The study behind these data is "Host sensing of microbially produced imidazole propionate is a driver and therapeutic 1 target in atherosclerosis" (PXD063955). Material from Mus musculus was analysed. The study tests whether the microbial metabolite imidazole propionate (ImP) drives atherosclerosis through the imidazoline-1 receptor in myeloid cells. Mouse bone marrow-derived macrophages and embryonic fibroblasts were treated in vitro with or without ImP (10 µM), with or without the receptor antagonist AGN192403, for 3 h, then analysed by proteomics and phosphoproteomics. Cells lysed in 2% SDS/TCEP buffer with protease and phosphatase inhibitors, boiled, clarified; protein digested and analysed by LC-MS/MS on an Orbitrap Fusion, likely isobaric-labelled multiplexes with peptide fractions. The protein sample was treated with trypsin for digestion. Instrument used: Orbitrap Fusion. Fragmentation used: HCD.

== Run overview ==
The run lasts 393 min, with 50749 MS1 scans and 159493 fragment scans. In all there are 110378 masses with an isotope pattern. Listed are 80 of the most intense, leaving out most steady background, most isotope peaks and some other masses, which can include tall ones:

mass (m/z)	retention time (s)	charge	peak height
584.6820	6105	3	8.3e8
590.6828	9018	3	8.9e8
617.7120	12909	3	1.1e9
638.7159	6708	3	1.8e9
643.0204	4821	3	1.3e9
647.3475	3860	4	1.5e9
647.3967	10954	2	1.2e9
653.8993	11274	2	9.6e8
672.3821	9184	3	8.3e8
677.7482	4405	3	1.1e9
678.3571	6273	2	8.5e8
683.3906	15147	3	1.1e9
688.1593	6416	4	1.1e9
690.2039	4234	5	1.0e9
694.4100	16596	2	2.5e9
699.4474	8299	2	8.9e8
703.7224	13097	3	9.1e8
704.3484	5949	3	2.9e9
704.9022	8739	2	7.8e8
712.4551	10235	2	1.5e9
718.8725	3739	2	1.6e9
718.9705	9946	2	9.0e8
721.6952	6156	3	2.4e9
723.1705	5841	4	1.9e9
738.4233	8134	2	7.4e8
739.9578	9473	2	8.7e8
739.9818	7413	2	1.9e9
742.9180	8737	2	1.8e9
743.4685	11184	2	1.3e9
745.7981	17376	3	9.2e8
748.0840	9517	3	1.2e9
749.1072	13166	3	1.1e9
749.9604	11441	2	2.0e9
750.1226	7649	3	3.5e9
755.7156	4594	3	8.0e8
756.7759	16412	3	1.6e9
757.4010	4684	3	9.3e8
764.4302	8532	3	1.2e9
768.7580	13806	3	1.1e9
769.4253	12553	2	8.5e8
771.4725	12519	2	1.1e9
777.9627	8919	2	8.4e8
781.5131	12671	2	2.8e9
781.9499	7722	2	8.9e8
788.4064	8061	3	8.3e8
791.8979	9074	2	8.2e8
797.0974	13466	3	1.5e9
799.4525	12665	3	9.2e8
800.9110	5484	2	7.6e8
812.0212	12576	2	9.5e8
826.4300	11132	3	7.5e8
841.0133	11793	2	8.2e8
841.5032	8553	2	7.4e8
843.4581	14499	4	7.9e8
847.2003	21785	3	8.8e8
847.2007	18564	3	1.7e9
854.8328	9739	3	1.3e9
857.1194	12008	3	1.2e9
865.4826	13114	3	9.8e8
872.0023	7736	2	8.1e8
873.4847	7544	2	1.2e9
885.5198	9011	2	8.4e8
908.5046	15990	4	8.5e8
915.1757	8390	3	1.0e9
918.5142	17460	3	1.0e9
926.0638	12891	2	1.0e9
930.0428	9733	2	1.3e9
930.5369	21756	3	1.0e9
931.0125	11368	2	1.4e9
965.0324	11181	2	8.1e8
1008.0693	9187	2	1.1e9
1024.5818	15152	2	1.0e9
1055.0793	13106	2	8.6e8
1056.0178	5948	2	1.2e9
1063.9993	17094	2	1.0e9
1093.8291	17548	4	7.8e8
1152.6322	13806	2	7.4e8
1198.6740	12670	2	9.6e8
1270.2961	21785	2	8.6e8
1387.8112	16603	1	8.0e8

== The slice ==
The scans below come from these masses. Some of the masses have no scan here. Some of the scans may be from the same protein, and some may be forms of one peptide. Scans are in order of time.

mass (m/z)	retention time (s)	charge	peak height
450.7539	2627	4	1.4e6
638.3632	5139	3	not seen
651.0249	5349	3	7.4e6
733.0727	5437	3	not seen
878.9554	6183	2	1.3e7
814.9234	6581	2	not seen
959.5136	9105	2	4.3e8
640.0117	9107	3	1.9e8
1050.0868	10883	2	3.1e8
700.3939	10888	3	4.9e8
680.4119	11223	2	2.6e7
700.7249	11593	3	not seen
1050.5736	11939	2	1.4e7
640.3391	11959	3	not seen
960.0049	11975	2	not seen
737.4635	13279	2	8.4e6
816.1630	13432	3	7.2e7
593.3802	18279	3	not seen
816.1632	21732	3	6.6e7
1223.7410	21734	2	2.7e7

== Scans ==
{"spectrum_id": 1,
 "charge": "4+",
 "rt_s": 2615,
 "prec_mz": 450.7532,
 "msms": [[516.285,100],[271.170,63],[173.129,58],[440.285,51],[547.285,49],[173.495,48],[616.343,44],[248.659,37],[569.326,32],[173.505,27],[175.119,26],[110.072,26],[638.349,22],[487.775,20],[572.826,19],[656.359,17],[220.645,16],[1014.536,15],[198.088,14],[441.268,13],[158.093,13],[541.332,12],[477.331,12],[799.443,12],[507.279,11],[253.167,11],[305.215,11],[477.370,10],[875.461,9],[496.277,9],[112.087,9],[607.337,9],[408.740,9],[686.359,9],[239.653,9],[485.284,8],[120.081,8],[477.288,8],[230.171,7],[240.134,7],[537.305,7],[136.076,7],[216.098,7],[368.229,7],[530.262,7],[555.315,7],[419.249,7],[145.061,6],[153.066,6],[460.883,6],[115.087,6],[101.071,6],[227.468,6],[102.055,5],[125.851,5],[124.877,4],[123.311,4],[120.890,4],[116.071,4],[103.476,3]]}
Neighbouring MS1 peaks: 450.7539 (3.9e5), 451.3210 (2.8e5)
Best match: [TMTpro]-TYSLGSALRPSTSR (99%)
Source protein: Vimentin (Vim, P20152)
Marked peaks:
- y10 2+, 516.285
- y5, 547.285
- y12 2+, 616.343
- b2, 569.326
- y1, 175.119
- b3-H2O, 638.349
- y9 2+, 487.775
- y11 2+, 572.826
- b3, 656.359
- y10-NH3, 1014.536
- internal GSA-H2O, 198.088
- y1-NH3, 158.093
- a2, 541.332
- y7-NH3, 799.443
- y10-H2O 2+, 507.279
- tag ion, 305.215
- immonium R-NH3, 112.087
- y12-H2O 2+, 607.337
- y7 2+, 408.740
- y6-NH3, 686.359
- immonium Y, 136.076
- internal GSA, 216.098
- y5-NH3, 530.262
- internal GS, 145.061

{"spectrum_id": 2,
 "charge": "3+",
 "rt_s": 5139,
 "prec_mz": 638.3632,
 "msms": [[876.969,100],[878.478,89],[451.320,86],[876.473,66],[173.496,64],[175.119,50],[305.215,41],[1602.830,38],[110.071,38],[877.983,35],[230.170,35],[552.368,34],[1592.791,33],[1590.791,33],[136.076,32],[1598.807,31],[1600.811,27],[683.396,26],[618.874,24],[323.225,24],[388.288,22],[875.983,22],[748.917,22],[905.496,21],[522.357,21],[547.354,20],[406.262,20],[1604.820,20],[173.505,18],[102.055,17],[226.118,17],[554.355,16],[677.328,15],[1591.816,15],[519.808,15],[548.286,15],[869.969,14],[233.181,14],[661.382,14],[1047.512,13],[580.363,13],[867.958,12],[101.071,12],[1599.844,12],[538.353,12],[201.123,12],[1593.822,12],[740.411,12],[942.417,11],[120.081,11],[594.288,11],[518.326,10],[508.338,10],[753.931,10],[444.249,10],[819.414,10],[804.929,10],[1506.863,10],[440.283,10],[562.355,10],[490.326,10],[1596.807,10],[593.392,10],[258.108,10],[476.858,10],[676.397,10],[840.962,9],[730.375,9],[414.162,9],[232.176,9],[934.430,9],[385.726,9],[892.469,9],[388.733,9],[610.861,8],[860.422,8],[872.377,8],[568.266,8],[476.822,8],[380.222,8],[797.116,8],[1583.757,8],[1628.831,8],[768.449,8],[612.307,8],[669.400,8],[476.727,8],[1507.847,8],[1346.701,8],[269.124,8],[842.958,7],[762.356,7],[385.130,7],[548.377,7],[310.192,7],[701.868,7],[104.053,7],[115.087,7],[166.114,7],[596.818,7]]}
Best match: [TMTpro]-EK[TMTpro]LQEEMLQ[Deamidated]R (90%)
Source protein: Vimentin (Vim, P20152)
Marked peaks:
- y1, 175.119
- tag ion, 305.215
- b6 2+, 683.396
- b5 2+, 618.874
- b7 2+, 748.917
- a1, 406.262
- immonium E, 102.055
- b4 2+, 554.355
- y5, 677.328
- y4, 548.286
- y8, 1047.512
- immonium Q, 101.071
- y9 2+, 740.411
- b3 2+, 490.326
- y7, 934.430
- immonium M, 104.053

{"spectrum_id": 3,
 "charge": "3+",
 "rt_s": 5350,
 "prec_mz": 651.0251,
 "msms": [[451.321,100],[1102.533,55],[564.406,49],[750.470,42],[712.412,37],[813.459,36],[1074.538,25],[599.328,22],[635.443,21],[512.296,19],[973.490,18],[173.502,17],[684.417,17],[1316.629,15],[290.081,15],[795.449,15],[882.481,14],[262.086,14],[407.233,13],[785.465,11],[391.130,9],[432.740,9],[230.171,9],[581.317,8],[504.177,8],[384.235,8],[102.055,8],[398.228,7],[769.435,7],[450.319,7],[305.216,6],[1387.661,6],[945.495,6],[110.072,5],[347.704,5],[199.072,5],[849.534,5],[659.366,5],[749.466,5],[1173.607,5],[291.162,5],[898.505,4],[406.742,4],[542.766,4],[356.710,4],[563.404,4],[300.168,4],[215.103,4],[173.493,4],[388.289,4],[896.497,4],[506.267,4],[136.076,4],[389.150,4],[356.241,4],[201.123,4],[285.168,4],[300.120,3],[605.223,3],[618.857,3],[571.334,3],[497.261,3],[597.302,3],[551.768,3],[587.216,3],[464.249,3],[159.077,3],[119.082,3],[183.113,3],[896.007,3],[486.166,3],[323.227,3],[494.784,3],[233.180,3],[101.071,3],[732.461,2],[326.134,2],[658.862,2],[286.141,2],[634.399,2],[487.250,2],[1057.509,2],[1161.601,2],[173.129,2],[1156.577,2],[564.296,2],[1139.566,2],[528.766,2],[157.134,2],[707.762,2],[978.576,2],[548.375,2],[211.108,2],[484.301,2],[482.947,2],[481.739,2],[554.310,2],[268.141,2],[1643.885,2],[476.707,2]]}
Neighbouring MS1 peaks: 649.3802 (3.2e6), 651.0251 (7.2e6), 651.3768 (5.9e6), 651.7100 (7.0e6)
Best match: RQVQSLTC[Carbamidomethyl]EVDALK[TMTpro] (99%)
Source protein: Vimentin (Vim, P20152)
Marked peaks:
- y1, 451.321
- b9, 1102.533
- y2, 564.406
- y4, 750.470
- b6, 712.412
- b7, 813.459
- a9, 1074.538
- b5, 599.328
- y3, 635.443
- b4, 512.296
- b8, 973.490
- a6, 684.417
- b11, 1316.629
- internal C[Carbamidomethyl]E, 290.081
- b7-H2O, 795.449
- internal TC[Carbamidomethyl], 262.086
- b7 2+, 407.233
- a7, 785.465
- internal TC[Carbamidomethyl]E, 391.130
- b5-H2O, 581.317
- internal C[Carbamidomethyl]EVD, 504.177
- b3, 384.235
- immonium E, 102.055
- b7-H2O 2+, 398.228
- tag ion, 305.216
- b12, 1387.661
- a8, 945.495
- b6-H2O 2+, 347.704
- y5, 849.534
- b5-H2O 2+, 291.162
- b9-H2O 2+, 542.766
- b6 2+, 356.710
- b5 2+, 300.168
- internal VD, 215.103
- internal C[Carbamidomethyl]EV, 389.150
- a3, 356.241
- internal SL, 201.123
- b2, 285.168
- a5, 571.334
- b9 2+, 551.768
- internal SL-H2O, 183.113
- immonium Q, 101.071
- y4-H2O, 732.461
- internal VDA, 286.141
- b8 2+, 487.250
- internal SL-CO, 173.129
- y6, 978.576
- a4, 484.301
- b2-NH3, 268.141

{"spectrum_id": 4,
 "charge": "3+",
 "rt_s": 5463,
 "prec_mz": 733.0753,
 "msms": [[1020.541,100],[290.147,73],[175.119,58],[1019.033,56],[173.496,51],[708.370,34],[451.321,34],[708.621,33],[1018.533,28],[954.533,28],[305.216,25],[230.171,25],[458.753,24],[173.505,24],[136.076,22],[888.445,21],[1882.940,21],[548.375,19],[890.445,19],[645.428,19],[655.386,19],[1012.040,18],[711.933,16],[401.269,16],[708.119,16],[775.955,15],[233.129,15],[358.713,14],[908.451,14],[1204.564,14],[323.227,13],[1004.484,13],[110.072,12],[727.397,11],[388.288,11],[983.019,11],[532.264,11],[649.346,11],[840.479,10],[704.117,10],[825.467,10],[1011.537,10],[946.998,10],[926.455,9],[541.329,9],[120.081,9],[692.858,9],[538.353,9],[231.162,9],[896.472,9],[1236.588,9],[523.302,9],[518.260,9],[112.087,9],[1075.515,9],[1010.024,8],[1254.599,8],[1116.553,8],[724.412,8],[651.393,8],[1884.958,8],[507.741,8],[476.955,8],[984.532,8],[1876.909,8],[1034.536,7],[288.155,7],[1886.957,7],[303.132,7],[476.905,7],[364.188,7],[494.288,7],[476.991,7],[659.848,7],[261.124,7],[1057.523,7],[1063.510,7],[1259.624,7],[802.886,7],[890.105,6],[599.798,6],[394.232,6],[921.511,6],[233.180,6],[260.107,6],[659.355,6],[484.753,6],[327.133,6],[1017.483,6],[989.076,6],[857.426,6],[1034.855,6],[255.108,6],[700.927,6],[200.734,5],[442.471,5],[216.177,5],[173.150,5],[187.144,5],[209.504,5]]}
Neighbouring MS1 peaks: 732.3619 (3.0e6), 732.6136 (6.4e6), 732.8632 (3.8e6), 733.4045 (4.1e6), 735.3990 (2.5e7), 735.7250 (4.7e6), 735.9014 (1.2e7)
Best match: [TMTpro]-TNEK[TMTpro]VELQELN[Deamidated]DR (90%)
Source protein: Vimentin (Vim, P20152) (or a close relative)
Marked peaks:
- y2, 290.147
- y1, 175.119
- b11 2+, 954.533
- tag ion, 305.216
- y7, 888.445
- b6 2+, 655.386
- b12 2+, 1012.040
- b7 2+, 711.933
- b8 2+, 775.955
- p-NH3 3+, 727.397
- b3, 649.346
- b9 2+, 840.479
- b4 2+, 541.329
- y12 2+, 896.472
- y4, 518.260
- immonium R-NH3, 112.087
- y9, 1116.553
- y8, 1017.483

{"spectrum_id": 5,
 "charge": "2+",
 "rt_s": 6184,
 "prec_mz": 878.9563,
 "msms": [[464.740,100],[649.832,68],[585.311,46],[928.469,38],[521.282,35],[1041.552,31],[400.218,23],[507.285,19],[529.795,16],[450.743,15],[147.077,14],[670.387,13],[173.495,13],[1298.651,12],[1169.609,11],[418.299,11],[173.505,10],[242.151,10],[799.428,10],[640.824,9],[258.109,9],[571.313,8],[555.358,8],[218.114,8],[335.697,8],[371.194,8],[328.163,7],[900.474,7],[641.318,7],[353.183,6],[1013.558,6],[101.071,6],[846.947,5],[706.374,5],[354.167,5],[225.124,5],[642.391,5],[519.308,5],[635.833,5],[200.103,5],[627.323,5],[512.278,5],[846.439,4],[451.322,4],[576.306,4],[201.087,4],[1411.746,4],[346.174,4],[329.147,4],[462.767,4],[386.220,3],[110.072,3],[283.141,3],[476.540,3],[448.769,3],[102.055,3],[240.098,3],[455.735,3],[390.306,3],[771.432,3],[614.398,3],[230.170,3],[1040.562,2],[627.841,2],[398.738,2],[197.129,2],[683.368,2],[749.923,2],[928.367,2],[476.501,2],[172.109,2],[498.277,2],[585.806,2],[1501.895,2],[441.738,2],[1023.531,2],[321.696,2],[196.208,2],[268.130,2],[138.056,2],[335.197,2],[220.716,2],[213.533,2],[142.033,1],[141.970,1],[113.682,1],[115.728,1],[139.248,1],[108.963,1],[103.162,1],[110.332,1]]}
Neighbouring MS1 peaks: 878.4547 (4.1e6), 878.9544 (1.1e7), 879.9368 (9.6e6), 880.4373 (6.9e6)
Best match: [TMTpro]-LHDEEIQELQAQ (99%)
Source protein: Vimentin (Vim, P20152)
Marked peaks:
- b8 2+, 649.832
- b7 2+, 585.311
- b5, 928.469
- b6 2+, 521.282
- b6, 1041.552
- y1, 147.077
- b3, 670.387
- b8, 1298.651
- b7, 1169.609
- b1, 418.299
- internal IQ, 242.151
- b4, 799.428
- b8-H2O 2+, 640.824
- internal QE, 258.109
- b2, 555.358
- y2, 218.114
- internal EIQ, 371.194
- y3-H2O, 328.163
- a5, 900.474
- b8-NH3 2+, 641.318
- internal EIQ-H2O, 353.183
- a6, 1013.558
- immonium Q, 101.071
- b9 2+, 706.374
- a3, 642.391
- y2-H2O, 200.103
- b6-H2O 2+, 512.278
- b7-H2O 2+, 576.306
- y2-NH3, 201.087
- b9, 1411.746
- y3, 346.174
- y3-NH3, 329.147
- immonium H, 110.072
- immonium E, 102.055
- internal QE-H2O, 240.098
- a1, 390.306
- a4, 771.432

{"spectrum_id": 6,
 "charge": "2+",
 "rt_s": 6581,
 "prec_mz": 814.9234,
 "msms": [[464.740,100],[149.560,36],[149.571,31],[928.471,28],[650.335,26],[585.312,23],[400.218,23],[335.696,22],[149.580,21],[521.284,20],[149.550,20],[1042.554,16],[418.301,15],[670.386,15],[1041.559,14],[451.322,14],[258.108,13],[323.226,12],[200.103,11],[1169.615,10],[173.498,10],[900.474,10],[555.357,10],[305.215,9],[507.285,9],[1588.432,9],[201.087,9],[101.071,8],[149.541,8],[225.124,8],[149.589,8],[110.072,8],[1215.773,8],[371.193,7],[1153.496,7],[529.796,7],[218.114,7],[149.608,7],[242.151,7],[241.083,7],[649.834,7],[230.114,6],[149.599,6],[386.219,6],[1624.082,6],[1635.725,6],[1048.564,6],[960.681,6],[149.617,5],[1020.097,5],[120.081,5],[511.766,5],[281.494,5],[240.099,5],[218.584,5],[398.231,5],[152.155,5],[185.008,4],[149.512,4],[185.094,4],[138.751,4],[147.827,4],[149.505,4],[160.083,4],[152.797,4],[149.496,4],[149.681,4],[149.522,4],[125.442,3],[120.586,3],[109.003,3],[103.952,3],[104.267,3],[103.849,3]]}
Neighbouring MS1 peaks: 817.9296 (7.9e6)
Against scan 5, the neutral mass is about 128.07 Da lighter. Recurring here: that scan's b2, b3, b5, b6, b6 2+, b7, b7 2+ and b8 2+. Moved by the same mass: that scan's y3 to 218.114 (y2 here).
Best match: [TMTpro]-LHDEEIQELQA (99%)
Source protein: Vimentin (Vim, P20152)
Marked peaks:
- b5 2+, 464.740
- b5, 928.471
- b7 2+, 585.312
- b6 2+, 521.284
- b6 M+1, 1042.554
- b1, 418.301
- b3, 670.386
- b6, 1041.559
- y2-H2O, 200.103
- b7, 1169.615
- a5, 900.474
- b2, 555.357
- tag ion, 305.215
- y2-NH3, 201.087
- immonium Q, 101.071
- immonium H, 110.072
- internal EIQ, 371.193
- y2, 218.114
- b8 2+, 649.834

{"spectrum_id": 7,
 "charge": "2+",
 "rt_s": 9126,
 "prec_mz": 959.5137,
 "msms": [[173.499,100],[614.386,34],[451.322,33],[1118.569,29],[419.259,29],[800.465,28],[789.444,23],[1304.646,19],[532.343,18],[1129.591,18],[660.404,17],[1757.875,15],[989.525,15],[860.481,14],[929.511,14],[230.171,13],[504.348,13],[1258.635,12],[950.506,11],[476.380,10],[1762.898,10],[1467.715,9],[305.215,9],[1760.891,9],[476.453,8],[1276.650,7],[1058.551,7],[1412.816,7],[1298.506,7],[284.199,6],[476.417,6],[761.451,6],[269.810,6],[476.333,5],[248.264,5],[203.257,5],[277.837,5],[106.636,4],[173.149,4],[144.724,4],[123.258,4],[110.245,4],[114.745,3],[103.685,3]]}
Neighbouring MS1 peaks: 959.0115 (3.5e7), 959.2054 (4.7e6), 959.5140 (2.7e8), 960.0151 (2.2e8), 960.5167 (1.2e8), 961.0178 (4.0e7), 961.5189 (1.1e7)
Best match: [TMTpro]-NLQEAEEWYK[TMTpro] (99%)
Source protein: Vimentin (Vim, P20152) (or a close relative)
Marked peaks:
- y2, 614.386
- y1, 451.322
- b7, 1118.569
- b1, 419.259
- y3, 800.465
- b4, 789.444
- b8, 1304.646
- b2, 532.343
- y6, 1129.591
- b3, 660.404
- b6, 989.525
- b5, 860.481
- y4, 929.511
- a2, 504.348
- y7, 1258.635
- p-H2O 2+, 950.506
- b9, 1467.715
- tag ion, 305.215
- a8, 1276.650
- y5, 1058.551
- a4, 761.451

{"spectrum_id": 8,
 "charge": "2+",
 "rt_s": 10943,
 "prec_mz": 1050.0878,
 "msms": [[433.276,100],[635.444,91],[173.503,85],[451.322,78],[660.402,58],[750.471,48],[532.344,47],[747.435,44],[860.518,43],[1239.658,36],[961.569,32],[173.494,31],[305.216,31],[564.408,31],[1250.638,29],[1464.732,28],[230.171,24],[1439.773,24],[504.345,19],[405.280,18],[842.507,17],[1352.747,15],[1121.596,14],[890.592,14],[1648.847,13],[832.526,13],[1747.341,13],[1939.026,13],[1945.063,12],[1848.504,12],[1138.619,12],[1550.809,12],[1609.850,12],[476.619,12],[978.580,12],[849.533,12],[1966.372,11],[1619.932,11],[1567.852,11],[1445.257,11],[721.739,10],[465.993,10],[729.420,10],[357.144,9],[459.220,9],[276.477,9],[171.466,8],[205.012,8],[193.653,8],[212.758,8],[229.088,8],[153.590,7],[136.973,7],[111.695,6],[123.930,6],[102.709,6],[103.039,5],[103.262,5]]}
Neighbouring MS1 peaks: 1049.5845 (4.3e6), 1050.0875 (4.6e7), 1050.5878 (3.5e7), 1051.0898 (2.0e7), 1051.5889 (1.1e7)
Against scan 3, this peptide measures about 148.11 Da heavier. Shared peaks include scan 3's y1, y2, y3, y4, y5 and y6. Moved by the same mass: that scan's b2 to 433.276 (b1 here), b3 to 532.344 (b2 here), b4 to 660.402 (b3 here), b5 to 747.435 (b4 here), b6 to 860.518 (b5 here).
Best match: [TMTpro]-QVQSLTC[Carbamidomethyl]EVDALK[TMTpro] (99%)
Source protein: Vimentin (Vim, P20152)
Marked peaks:
- b1, 433.276
- y3, 635.444
- y1, 451.322
- b3, 660.402
- y4, 750.471
- b2, 532.344
- b4, 747.435
- b5, 860.518
- y8, 1239.658
- b6, 961.569
- tag ion, 305.216
- y2, 564.408
- b8, 1250.638
- b10, 1464.732
- y10, 1439.773
- a2, 504.345
- a1, 405.280
- b5-H2O, 842.507
- y9, 1352.747
- b7, 1121.596
- b12, 1648.847
- y5-NH3, 832.526
- y7, 1138.619
- y11-NH3, 1550.809
- y6, 978.580
- y5, 849.533
- y11, 1567.852
- b4-H2O, 729.420

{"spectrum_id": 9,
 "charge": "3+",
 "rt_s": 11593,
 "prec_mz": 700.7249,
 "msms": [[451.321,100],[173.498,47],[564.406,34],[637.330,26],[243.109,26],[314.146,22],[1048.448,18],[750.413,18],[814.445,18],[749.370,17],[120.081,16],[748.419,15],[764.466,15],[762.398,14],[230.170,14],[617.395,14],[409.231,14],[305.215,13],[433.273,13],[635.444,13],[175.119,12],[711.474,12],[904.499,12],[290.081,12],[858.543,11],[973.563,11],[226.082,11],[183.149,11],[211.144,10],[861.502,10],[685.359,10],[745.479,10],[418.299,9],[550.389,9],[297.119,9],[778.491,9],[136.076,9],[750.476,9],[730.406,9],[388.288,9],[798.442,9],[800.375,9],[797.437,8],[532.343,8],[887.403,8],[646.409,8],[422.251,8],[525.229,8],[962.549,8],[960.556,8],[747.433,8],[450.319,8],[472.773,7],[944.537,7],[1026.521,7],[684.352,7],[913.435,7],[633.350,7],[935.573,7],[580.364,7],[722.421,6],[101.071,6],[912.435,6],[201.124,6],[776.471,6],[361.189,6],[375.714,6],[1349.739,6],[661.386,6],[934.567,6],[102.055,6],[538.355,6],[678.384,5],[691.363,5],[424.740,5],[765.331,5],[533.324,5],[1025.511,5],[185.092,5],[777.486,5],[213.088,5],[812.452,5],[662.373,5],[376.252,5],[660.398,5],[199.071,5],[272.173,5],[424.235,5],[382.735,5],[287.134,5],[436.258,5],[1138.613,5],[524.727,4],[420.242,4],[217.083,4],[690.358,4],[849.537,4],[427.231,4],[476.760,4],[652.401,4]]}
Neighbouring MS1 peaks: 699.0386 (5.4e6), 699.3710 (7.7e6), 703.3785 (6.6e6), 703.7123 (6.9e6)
Against scan 8, the neutral mass is about 0.99 Da heavier. Shared peaks include that scan's b1, b2, y1, y2, y3, y4, y5 and y7. Moved by the same mass: scan 8's b3 to 661.386, b4 to 748.419, b5 to 861.502, b6 to 962.549.
Best match: [TMTpro]-QVQ[Deamidated]SLTC[Carbamidomethyl]EVDALK[TMTpro] (90%)
Source protein: Vimentin (Vim, P20152)
Marked peaks:
- y1, 451.321
- y2, 564.406
- b4, 748.419
- tag ion, 305.215
- b1, 433.273
- y3, 635.444
- b5, 861.502
- y4, 750.476
- b4-H2O, 730.406
- b2, 532.343
- b6, 962.549
- b6-H2O, 944.537
- immonium Q, 101.071
- b3, 661.386
- immonium E, 102.055
- y7, 1138.613
- y5, 849.537

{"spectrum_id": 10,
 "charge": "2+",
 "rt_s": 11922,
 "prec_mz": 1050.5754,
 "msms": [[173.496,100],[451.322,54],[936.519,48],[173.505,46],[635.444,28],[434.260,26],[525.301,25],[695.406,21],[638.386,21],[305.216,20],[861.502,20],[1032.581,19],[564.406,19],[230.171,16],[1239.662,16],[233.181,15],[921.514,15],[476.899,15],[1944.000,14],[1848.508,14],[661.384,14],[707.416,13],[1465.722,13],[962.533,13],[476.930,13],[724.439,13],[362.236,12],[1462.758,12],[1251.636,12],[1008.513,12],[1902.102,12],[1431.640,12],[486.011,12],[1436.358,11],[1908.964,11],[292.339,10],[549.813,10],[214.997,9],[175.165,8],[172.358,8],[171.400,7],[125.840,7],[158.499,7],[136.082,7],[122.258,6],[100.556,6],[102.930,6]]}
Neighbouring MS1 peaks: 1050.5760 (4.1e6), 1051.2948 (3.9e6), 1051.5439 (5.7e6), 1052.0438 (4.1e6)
Same neutral mass as scan 9, at another charge, but 5 min later. A modification may sit on another residue here, which would move the fragments between the two sites. Recurring here: scan 9's b3, b5, y1, y2 and y3.
Best match: [TMTpro]-Q[Deamidated]VQSLTC[Carbamidomethyl]EVDALK[TMTpro] (98%)
Source protein: Vimentin (Vim, P20152)
Marked peaks:
- y1, 451.322
- y3, 635.444
- b1, 434.260
- tag ion, 305.216
- b5, 861.502
- y2, 564.406
- y8, 1239.662
- b3, 661.384
- b10, 1465.722
- b8, 1251.636

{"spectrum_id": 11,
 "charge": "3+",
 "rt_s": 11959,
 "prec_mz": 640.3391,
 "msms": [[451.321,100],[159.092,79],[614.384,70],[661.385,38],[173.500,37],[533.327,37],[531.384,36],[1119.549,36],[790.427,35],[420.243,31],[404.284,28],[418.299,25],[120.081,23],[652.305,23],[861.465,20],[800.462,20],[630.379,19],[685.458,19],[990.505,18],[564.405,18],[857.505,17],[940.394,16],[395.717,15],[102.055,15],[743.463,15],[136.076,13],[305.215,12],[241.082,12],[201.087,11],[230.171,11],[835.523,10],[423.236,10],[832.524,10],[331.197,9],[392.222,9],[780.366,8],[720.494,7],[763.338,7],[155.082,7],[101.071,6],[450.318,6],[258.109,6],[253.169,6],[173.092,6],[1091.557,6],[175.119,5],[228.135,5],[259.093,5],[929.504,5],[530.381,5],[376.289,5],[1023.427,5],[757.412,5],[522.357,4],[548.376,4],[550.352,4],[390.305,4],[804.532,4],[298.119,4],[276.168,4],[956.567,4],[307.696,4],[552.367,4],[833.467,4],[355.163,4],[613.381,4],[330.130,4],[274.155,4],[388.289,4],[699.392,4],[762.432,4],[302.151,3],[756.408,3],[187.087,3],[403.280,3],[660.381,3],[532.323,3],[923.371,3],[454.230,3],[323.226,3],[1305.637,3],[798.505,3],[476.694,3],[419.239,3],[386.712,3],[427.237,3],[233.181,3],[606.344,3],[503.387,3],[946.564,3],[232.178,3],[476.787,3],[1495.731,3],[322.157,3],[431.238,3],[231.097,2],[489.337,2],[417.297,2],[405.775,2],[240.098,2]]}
Relative to scan 7, this peptide measures about 0.98 Da heavier. The peaks in common include that scan's y1, y2, y3 and y4. Moved by the same mass: scan 7's b1 to 420.243, b2 to 533.327, b3 to 661.385, b4 to 790.427, b5 to 861.465.
Best match: [TMTpro]-N[Deamidated]LQEAEEWYK[TMTpro] (99%)
Source protein: Vimentin (Vim, P20152) (or a close relative)
Marked peaks:
- y1, 451.321
- immonium W, 159.092
- y2, 614.384
- b3, 661.385
- b2, 533.327
- b7, 1119.549
- b4, 790.427
- b1, 420.243
- b5, 861.465
- y3, 800.462
- b6, 990.505
- immonium E, 102.055
- immonium Y, 136.076
- tag ion, 305.215
- internal EE-H2O, 241.082
- internal EA, 201.087
- y3-NH3 2+, 392.222
- immonium Q, 101.071
- internal QE, 258.109
- internal EA-CO, 173.092
- a7, 1091.557
- internal EE, 259.093
- y4, 929.504
- y2 2+, 307.696
- a5, 833.467
- internal EAE, 330.130
- a4, 762.432
- b8, 1305.637
- internal EE-CO, 231.097
- internal QE-H2O, 240.098

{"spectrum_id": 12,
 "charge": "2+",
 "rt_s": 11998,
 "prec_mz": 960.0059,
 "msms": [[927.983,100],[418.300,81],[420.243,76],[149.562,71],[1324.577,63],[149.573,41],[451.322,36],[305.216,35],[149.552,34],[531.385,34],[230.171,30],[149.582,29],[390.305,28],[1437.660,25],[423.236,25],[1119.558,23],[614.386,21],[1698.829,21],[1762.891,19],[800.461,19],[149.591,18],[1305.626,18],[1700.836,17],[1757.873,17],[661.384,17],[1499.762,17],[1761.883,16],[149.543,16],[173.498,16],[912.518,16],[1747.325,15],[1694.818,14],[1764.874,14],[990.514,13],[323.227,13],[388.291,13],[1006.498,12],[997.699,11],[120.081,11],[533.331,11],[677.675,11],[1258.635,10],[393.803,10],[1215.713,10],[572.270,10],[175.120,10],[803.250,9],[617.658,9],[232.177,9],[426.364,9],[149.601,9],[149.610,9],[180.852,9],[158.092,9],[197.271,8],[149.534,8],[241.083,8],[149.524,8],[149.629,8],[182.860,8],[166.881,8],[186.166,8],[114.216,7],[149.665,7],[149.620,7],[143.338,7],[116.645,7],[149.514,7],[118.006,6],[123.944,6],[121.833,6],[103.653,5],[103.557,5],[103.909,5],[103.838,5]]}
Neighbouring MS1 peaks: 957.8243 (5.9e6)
The same neutral mass as scan 11, at another charge. Shared peaks include scan 11's b2, b3, b6, b7, b8, y1, y2 and y3.
Best match: [TMTpro]-N[Deamidated]LQEAEEWYK[TMTpro] (99%)
Source protein: Vimentin (Vim, P20152) (or a close relative)
Marked peaks:
- b1, 420.243
- y1, 451.322
- tag ion, 305.216
- b7, 1119.558
- y2, 614.386
- y3, 800.461
- b8, 1305.626
- b3, 661.384
- y9, 1499.762
- b6, 990.514
- b2, 533.331
- y7, 1258.635

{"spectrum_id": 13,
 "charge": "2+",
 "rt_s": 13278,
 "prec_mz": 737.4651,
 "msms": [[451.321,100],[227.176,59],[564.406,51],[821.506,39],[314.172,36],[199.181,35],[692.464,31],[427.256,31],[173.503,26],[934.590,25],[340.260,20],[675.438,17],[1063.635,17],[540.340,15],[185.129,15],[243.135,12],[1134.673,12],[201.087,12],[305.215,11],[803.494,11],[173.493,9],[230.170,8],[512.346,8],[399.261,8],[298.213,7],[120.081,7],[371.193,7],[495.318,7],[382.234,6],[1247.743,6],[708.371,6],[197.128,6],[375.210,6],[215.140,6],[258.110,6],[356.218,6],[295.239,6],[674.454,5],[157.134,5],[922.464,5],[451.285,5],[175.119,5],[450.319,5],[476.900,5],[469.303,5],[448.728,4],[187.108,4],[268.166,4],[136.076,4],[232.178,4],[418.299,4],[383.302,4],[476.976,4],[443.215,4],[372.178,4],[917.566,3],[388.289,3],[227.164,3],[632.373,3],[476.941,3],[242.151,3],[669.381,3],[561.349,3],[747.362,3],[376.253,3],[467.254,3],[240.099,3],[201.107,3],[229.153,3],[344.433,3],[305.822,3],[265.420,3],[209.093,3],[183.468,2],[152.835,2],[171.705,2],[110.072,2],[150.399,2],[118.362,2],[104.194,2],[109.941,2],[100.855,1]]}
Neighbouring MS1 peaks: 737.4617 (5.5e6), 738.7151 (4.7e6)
Best match: ILLAELEQLK[TMTpro] (99%)
Source protein: Vimentin (Vim, P20152)
Marked peaks:
- y1, 451.321
- b2, 227.176
- y2, 564.406
- y4, 821.506
- internal LAE, 314.172
- a2, 199.181
- y3, 692.464
- internal LLAE, 427.256
- y5, 934.590
- b3, 340.260
- y3-NH3, 675.438
- y6, 1063.635
- b5, 540.340
- internal LA, 185.129
- internal EL, 243.135
- y7, 1134.673
- internal AE, 201.087
- tag ion, 305.215
- y4-H2O, 803.494
- a5, 512.346
- internal LLA, 298.213
- internal LEQ, 371.193
- internal EL-CO, 215.140
- internal EQ, 258.110
- y3-H2O, 674.454
- internal LA-CO, 157.134
- internal AELE, 443.215
- internal ELE, 372.178
- y5-NH3, 917.566
- internal QL, 242.151
- internal EQ-H2O, 240.099

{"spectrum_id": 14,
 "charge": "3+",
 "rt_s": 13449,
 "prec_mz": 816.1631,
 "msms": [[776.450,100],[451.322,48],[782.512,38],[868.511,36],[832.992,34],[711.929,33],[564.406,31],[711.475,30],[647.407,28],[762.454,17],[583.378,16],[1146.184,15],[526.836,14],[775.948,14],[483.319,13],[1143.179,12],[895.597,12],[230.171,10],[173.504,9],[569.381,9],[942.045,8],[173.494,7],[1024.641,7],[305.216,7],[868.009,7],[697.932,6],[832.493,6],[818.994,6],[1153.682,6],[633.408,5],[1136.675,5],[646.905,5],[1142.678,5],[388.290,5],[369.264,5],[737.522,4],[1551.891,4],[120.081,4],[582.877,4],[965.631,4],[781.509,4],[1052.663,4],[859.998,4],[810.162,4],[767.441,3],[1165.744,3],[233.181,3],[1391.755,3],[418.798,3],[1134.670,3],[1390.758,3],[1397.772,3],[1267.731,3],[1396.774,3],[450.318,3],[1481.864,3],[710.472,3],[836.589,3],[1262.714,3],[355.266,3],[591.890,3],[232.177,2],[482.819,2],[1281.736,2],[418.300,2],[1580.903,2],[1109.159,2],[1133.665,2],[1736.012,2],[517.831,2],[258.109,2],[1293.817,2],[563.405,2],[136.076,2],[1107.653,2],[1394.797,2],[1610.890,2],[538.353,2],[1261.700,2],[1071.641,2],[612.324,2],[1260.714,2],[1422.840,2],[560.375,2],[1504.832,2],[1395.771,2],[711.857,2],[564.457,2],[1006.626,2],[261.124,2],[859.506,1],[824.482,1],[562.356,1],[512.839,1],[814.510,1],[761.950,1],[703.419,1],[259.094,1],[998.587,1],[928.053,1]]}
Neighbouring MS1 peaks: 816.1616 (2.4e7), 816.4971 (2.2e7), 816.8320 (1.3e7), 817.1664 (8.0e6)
Best match: [TMTpro]-K[TMTpro]VESLQEEIAFLK[TMTpro] (99%)
Source protein: Vimentin (Vim, P20152)
Marked peaks:
- b8 2+, 776.450
- y1, 451.322
- y4, 782.512
- b10 2+, 868.511
- b9 2+, 832.992
- b7 2+, 711.929
- y2, 564.406
- y3, 711.475
- b6 2+, 647.407
- b5 2+, 583.378
- b4 2+, 526.836
- b3 2+, 483.319
- y5, 895.597
- b11 2+, 942.045
- y6, 1024.641
- tag ion, 305.216
- y7, 1153.682
- b1 2+, 369.264
- b1, 737.522
- b8, 1551.891
- immonium F, 120.081
- b3, 965.631
- b4, 1052.663
- b10-NH3 2+, 859.998
- p-H2O 3+, 810.162
- b8-H2O 2+, 767.441
- b5, 1165.744
- b2 2+, 418.798
- y10, 1481.864
- b2, 836.589
- y8, 1281.736
- b10, 1736.012
- b4-H2O 2+, 517.831
- internal QE, 258.109
- b6, 1293.817
- y11, 1610.890
- b7, 1422.840
- y6-H2O, 1006.626
- b10-H2O 2+, 859.506
- b9-NH3 2+, 824.482
- b7-NH3 2+, 703.419
- internal EE, 259.094
- b12 2+, 998.587

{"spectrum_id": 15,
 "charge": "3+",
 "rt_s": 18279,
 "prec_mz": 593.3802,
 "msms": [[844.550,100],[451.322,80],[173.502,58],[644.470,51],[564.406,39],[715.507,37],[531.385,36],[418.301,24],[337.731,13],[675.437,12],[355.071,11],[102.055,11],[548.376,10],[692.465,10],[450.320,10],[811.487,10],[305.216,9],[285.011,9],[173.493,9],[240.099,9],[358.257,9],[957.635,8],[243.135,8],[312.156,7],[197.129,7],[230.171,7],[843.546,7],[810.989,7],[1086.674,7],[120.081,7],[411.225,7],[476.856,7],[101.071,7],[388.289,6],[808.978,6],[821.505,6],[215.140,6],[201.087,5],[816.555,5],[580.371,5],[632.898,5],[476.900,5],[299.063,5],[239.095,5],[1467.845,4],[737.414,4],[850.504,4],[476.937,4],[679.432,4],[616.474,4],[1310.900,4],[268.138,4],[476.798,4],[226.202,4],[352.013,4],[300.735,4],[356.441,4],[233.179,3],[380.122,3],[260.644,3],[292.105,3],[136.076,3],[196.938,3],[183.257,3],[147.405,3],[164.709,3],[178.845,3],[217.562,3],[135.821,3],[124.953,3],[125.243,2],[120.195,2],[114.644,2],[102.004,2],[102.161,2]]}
Relative to scan 13, the neutral mass is about 304.20 Da heavier. Recurring here: scan 13's y1, y2, y3 and y4. Moved by the same mass: scan 13's b2 to 531.385, b3 to 644.470, b5 to 844.550.
Best match: [TMTpro]-ILLAELEQLK[TMTpro] (99%)
Source protein: Vimentin (Vim, P20152)
Marked peaks:
- b5, 844.550
- y1, 451.322
- b3, 644.470
- y2, 564.406
- b4, 715.507
- b2, 531.385
- b1, 418.301
- y3-NH3, 675.437
- immonium E, 102.055
- y3, 692.465
- tag ion, 305.216
- b6, 957.635
- internal EL, 243.135
- b7, 1086.674
- immonium Q, 101.071
- y4, 821.505
- internal EL-CO, 215.140
- internal AE, 201.087
- a5, 816.555
- a3, 616.474

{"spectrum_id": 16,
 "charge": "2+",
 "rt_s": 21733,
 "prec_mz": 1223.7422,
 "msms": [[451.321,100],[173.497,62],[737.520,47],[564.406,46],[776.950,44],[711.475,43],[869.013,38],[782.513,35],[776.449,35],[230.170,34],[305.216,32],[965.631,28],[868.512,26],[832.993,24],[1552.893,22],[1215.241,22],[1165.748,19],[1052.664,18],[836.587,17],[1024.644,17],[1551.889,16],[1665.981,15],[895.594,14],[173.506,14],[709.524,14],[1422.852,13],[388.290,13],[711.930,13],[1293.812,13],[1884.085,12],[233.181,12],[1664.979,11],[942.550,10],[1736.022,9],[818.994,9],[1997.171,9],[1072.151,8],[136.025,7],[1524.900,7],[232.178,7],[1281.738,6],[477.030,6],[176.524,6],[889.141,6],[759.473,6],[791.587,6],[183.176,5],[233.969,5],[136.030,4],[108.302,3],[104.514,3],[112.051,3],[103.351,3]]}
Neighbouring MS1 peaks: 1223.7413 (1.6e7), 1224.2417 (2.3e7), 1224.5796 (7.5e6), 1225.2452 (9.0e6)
Same neutral mass as scan 14, in a different charge state, but 138 min later. Recurring here: scan 14's b10 2+, y1, y2, y3, y4, y5, y6 and y8.
Best match: [TMTpro]-K[TMTpro]VESLQEEIAFLK[TMTpro] (99%)
Source protein: Vimentin (Vim, P20152)
Marked peaks:
- y1, 451.321
- b1, 737.520
- y2, 564.406
- b8 2+ M+1, 776.950
- y3, 711.475
- b10 2+ M+1, 869.013
- y4, 782.513
- b8 2+, 776.449
- tag ion, 305.216
- b3, 965.631
- b10 2+, 868.512
- b9 2+, 832.993
- b8 M+1, 1552.893
- p-NH3 2+, 1215.241
- b5, 1165.748
- b4, 1052.664
- b2, 836.587
- y6, 1024.644
- b8, 1551.889
- b9 M+1, 1665.981
- y5, 895.594
- a1, 709.524
- b7, 1422.852
- b7 2+, 711.930
- b6, 1293.812
- b9, 1664.979
- b10, 1736.022
- y8, 1281.738

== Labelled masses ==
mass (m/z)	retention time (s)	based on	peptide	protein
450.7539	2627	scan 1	[TMTpro]-TYSLGSALRPSTSR	Vim
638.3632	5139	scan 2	[TMTpro]-EK[TMTpro]LQEEMLQ[Deamidated]R	Vim
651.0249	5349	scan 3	RQVQSLTC[Carbamidomethyl]EVDALK[TMTpro]	Vim
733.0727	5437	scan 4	[TMTpro]-TNEK[TMTpro]VELQELN[Deamidated]DR	Vim (or a close relative)
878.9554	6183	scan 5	[TMTpro]-LHDEEIQELQAQ	Vim
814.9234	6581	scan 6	[TMTpro]-LHDEEIQELQA	Vim
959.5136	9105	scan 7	[TMTpro]-NLQEAEEWYK[TMTpro]	Vim (or a close relative)
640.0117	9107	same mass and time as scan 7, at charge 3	[TMTpro]-NLQEAEEWYK[TMTpro]	Vim (or a close relative)
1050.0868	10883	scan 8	[TMTpro]-QVQSLTC[Carbamidomethyl]EVDALK[TMTpro]	Vim
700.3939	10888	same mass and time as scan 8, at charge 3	[TMTpro]-QVQSLTC[Carbamidomethyl]EVDALK[TMTpro]	Vim
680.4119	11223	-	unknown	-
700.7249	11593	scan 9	[TMTpro]-QVQ[Deamidated]SLTC[Carbamidomethyl]EVDALK[TMTpro]	Vim
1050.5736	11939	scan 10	[TMTpro]-Q[Deamidated]VQSLTC[Carbamidomethyl]EVDALK[TMTpro]	Vim
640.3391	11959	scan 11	[TMTpro]-N[Deamidated]LQEAEEWYK[TMTpro]	Vim (or a close relative)
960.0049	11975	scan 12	[TMTpro]-N[Deamidated]LQEAEEWYK[TMTpro]	Vim (or a close relative)
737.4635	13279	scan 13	ILLAELEQLK[TMTpro]	Vim
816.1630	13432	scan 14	[TMTpro]-K[TMTpro]VESLQEEIAFLK[TMTpro]	Vim
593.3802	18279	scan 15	[TMTpro]-ILLAELEQLK[TMTpro]	Vim
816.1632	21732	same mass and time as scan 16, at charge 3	[TMTpro]-K[TMTpro]VESLQEEIAFLK[TMTpro]	Vim
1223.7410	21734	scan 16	[TMTpro]-K[TMTpro]VESLQEEIAFLK[TMTpro]	Vim

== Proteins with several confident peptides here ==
- Scans 1, 2, 3, 4, 5, 6, 7, 8, 9, 10, 11, 12, 13, 14, 15 and 16: 10 peptides of Vimentin (Vim, P20152). These scans cover residues 37-50, 101-113, 130-139, 187-196, 223-235, 237-248, 283-292 and 321-334 of its 466 residues. 2 of the peptides could also come from a close relative.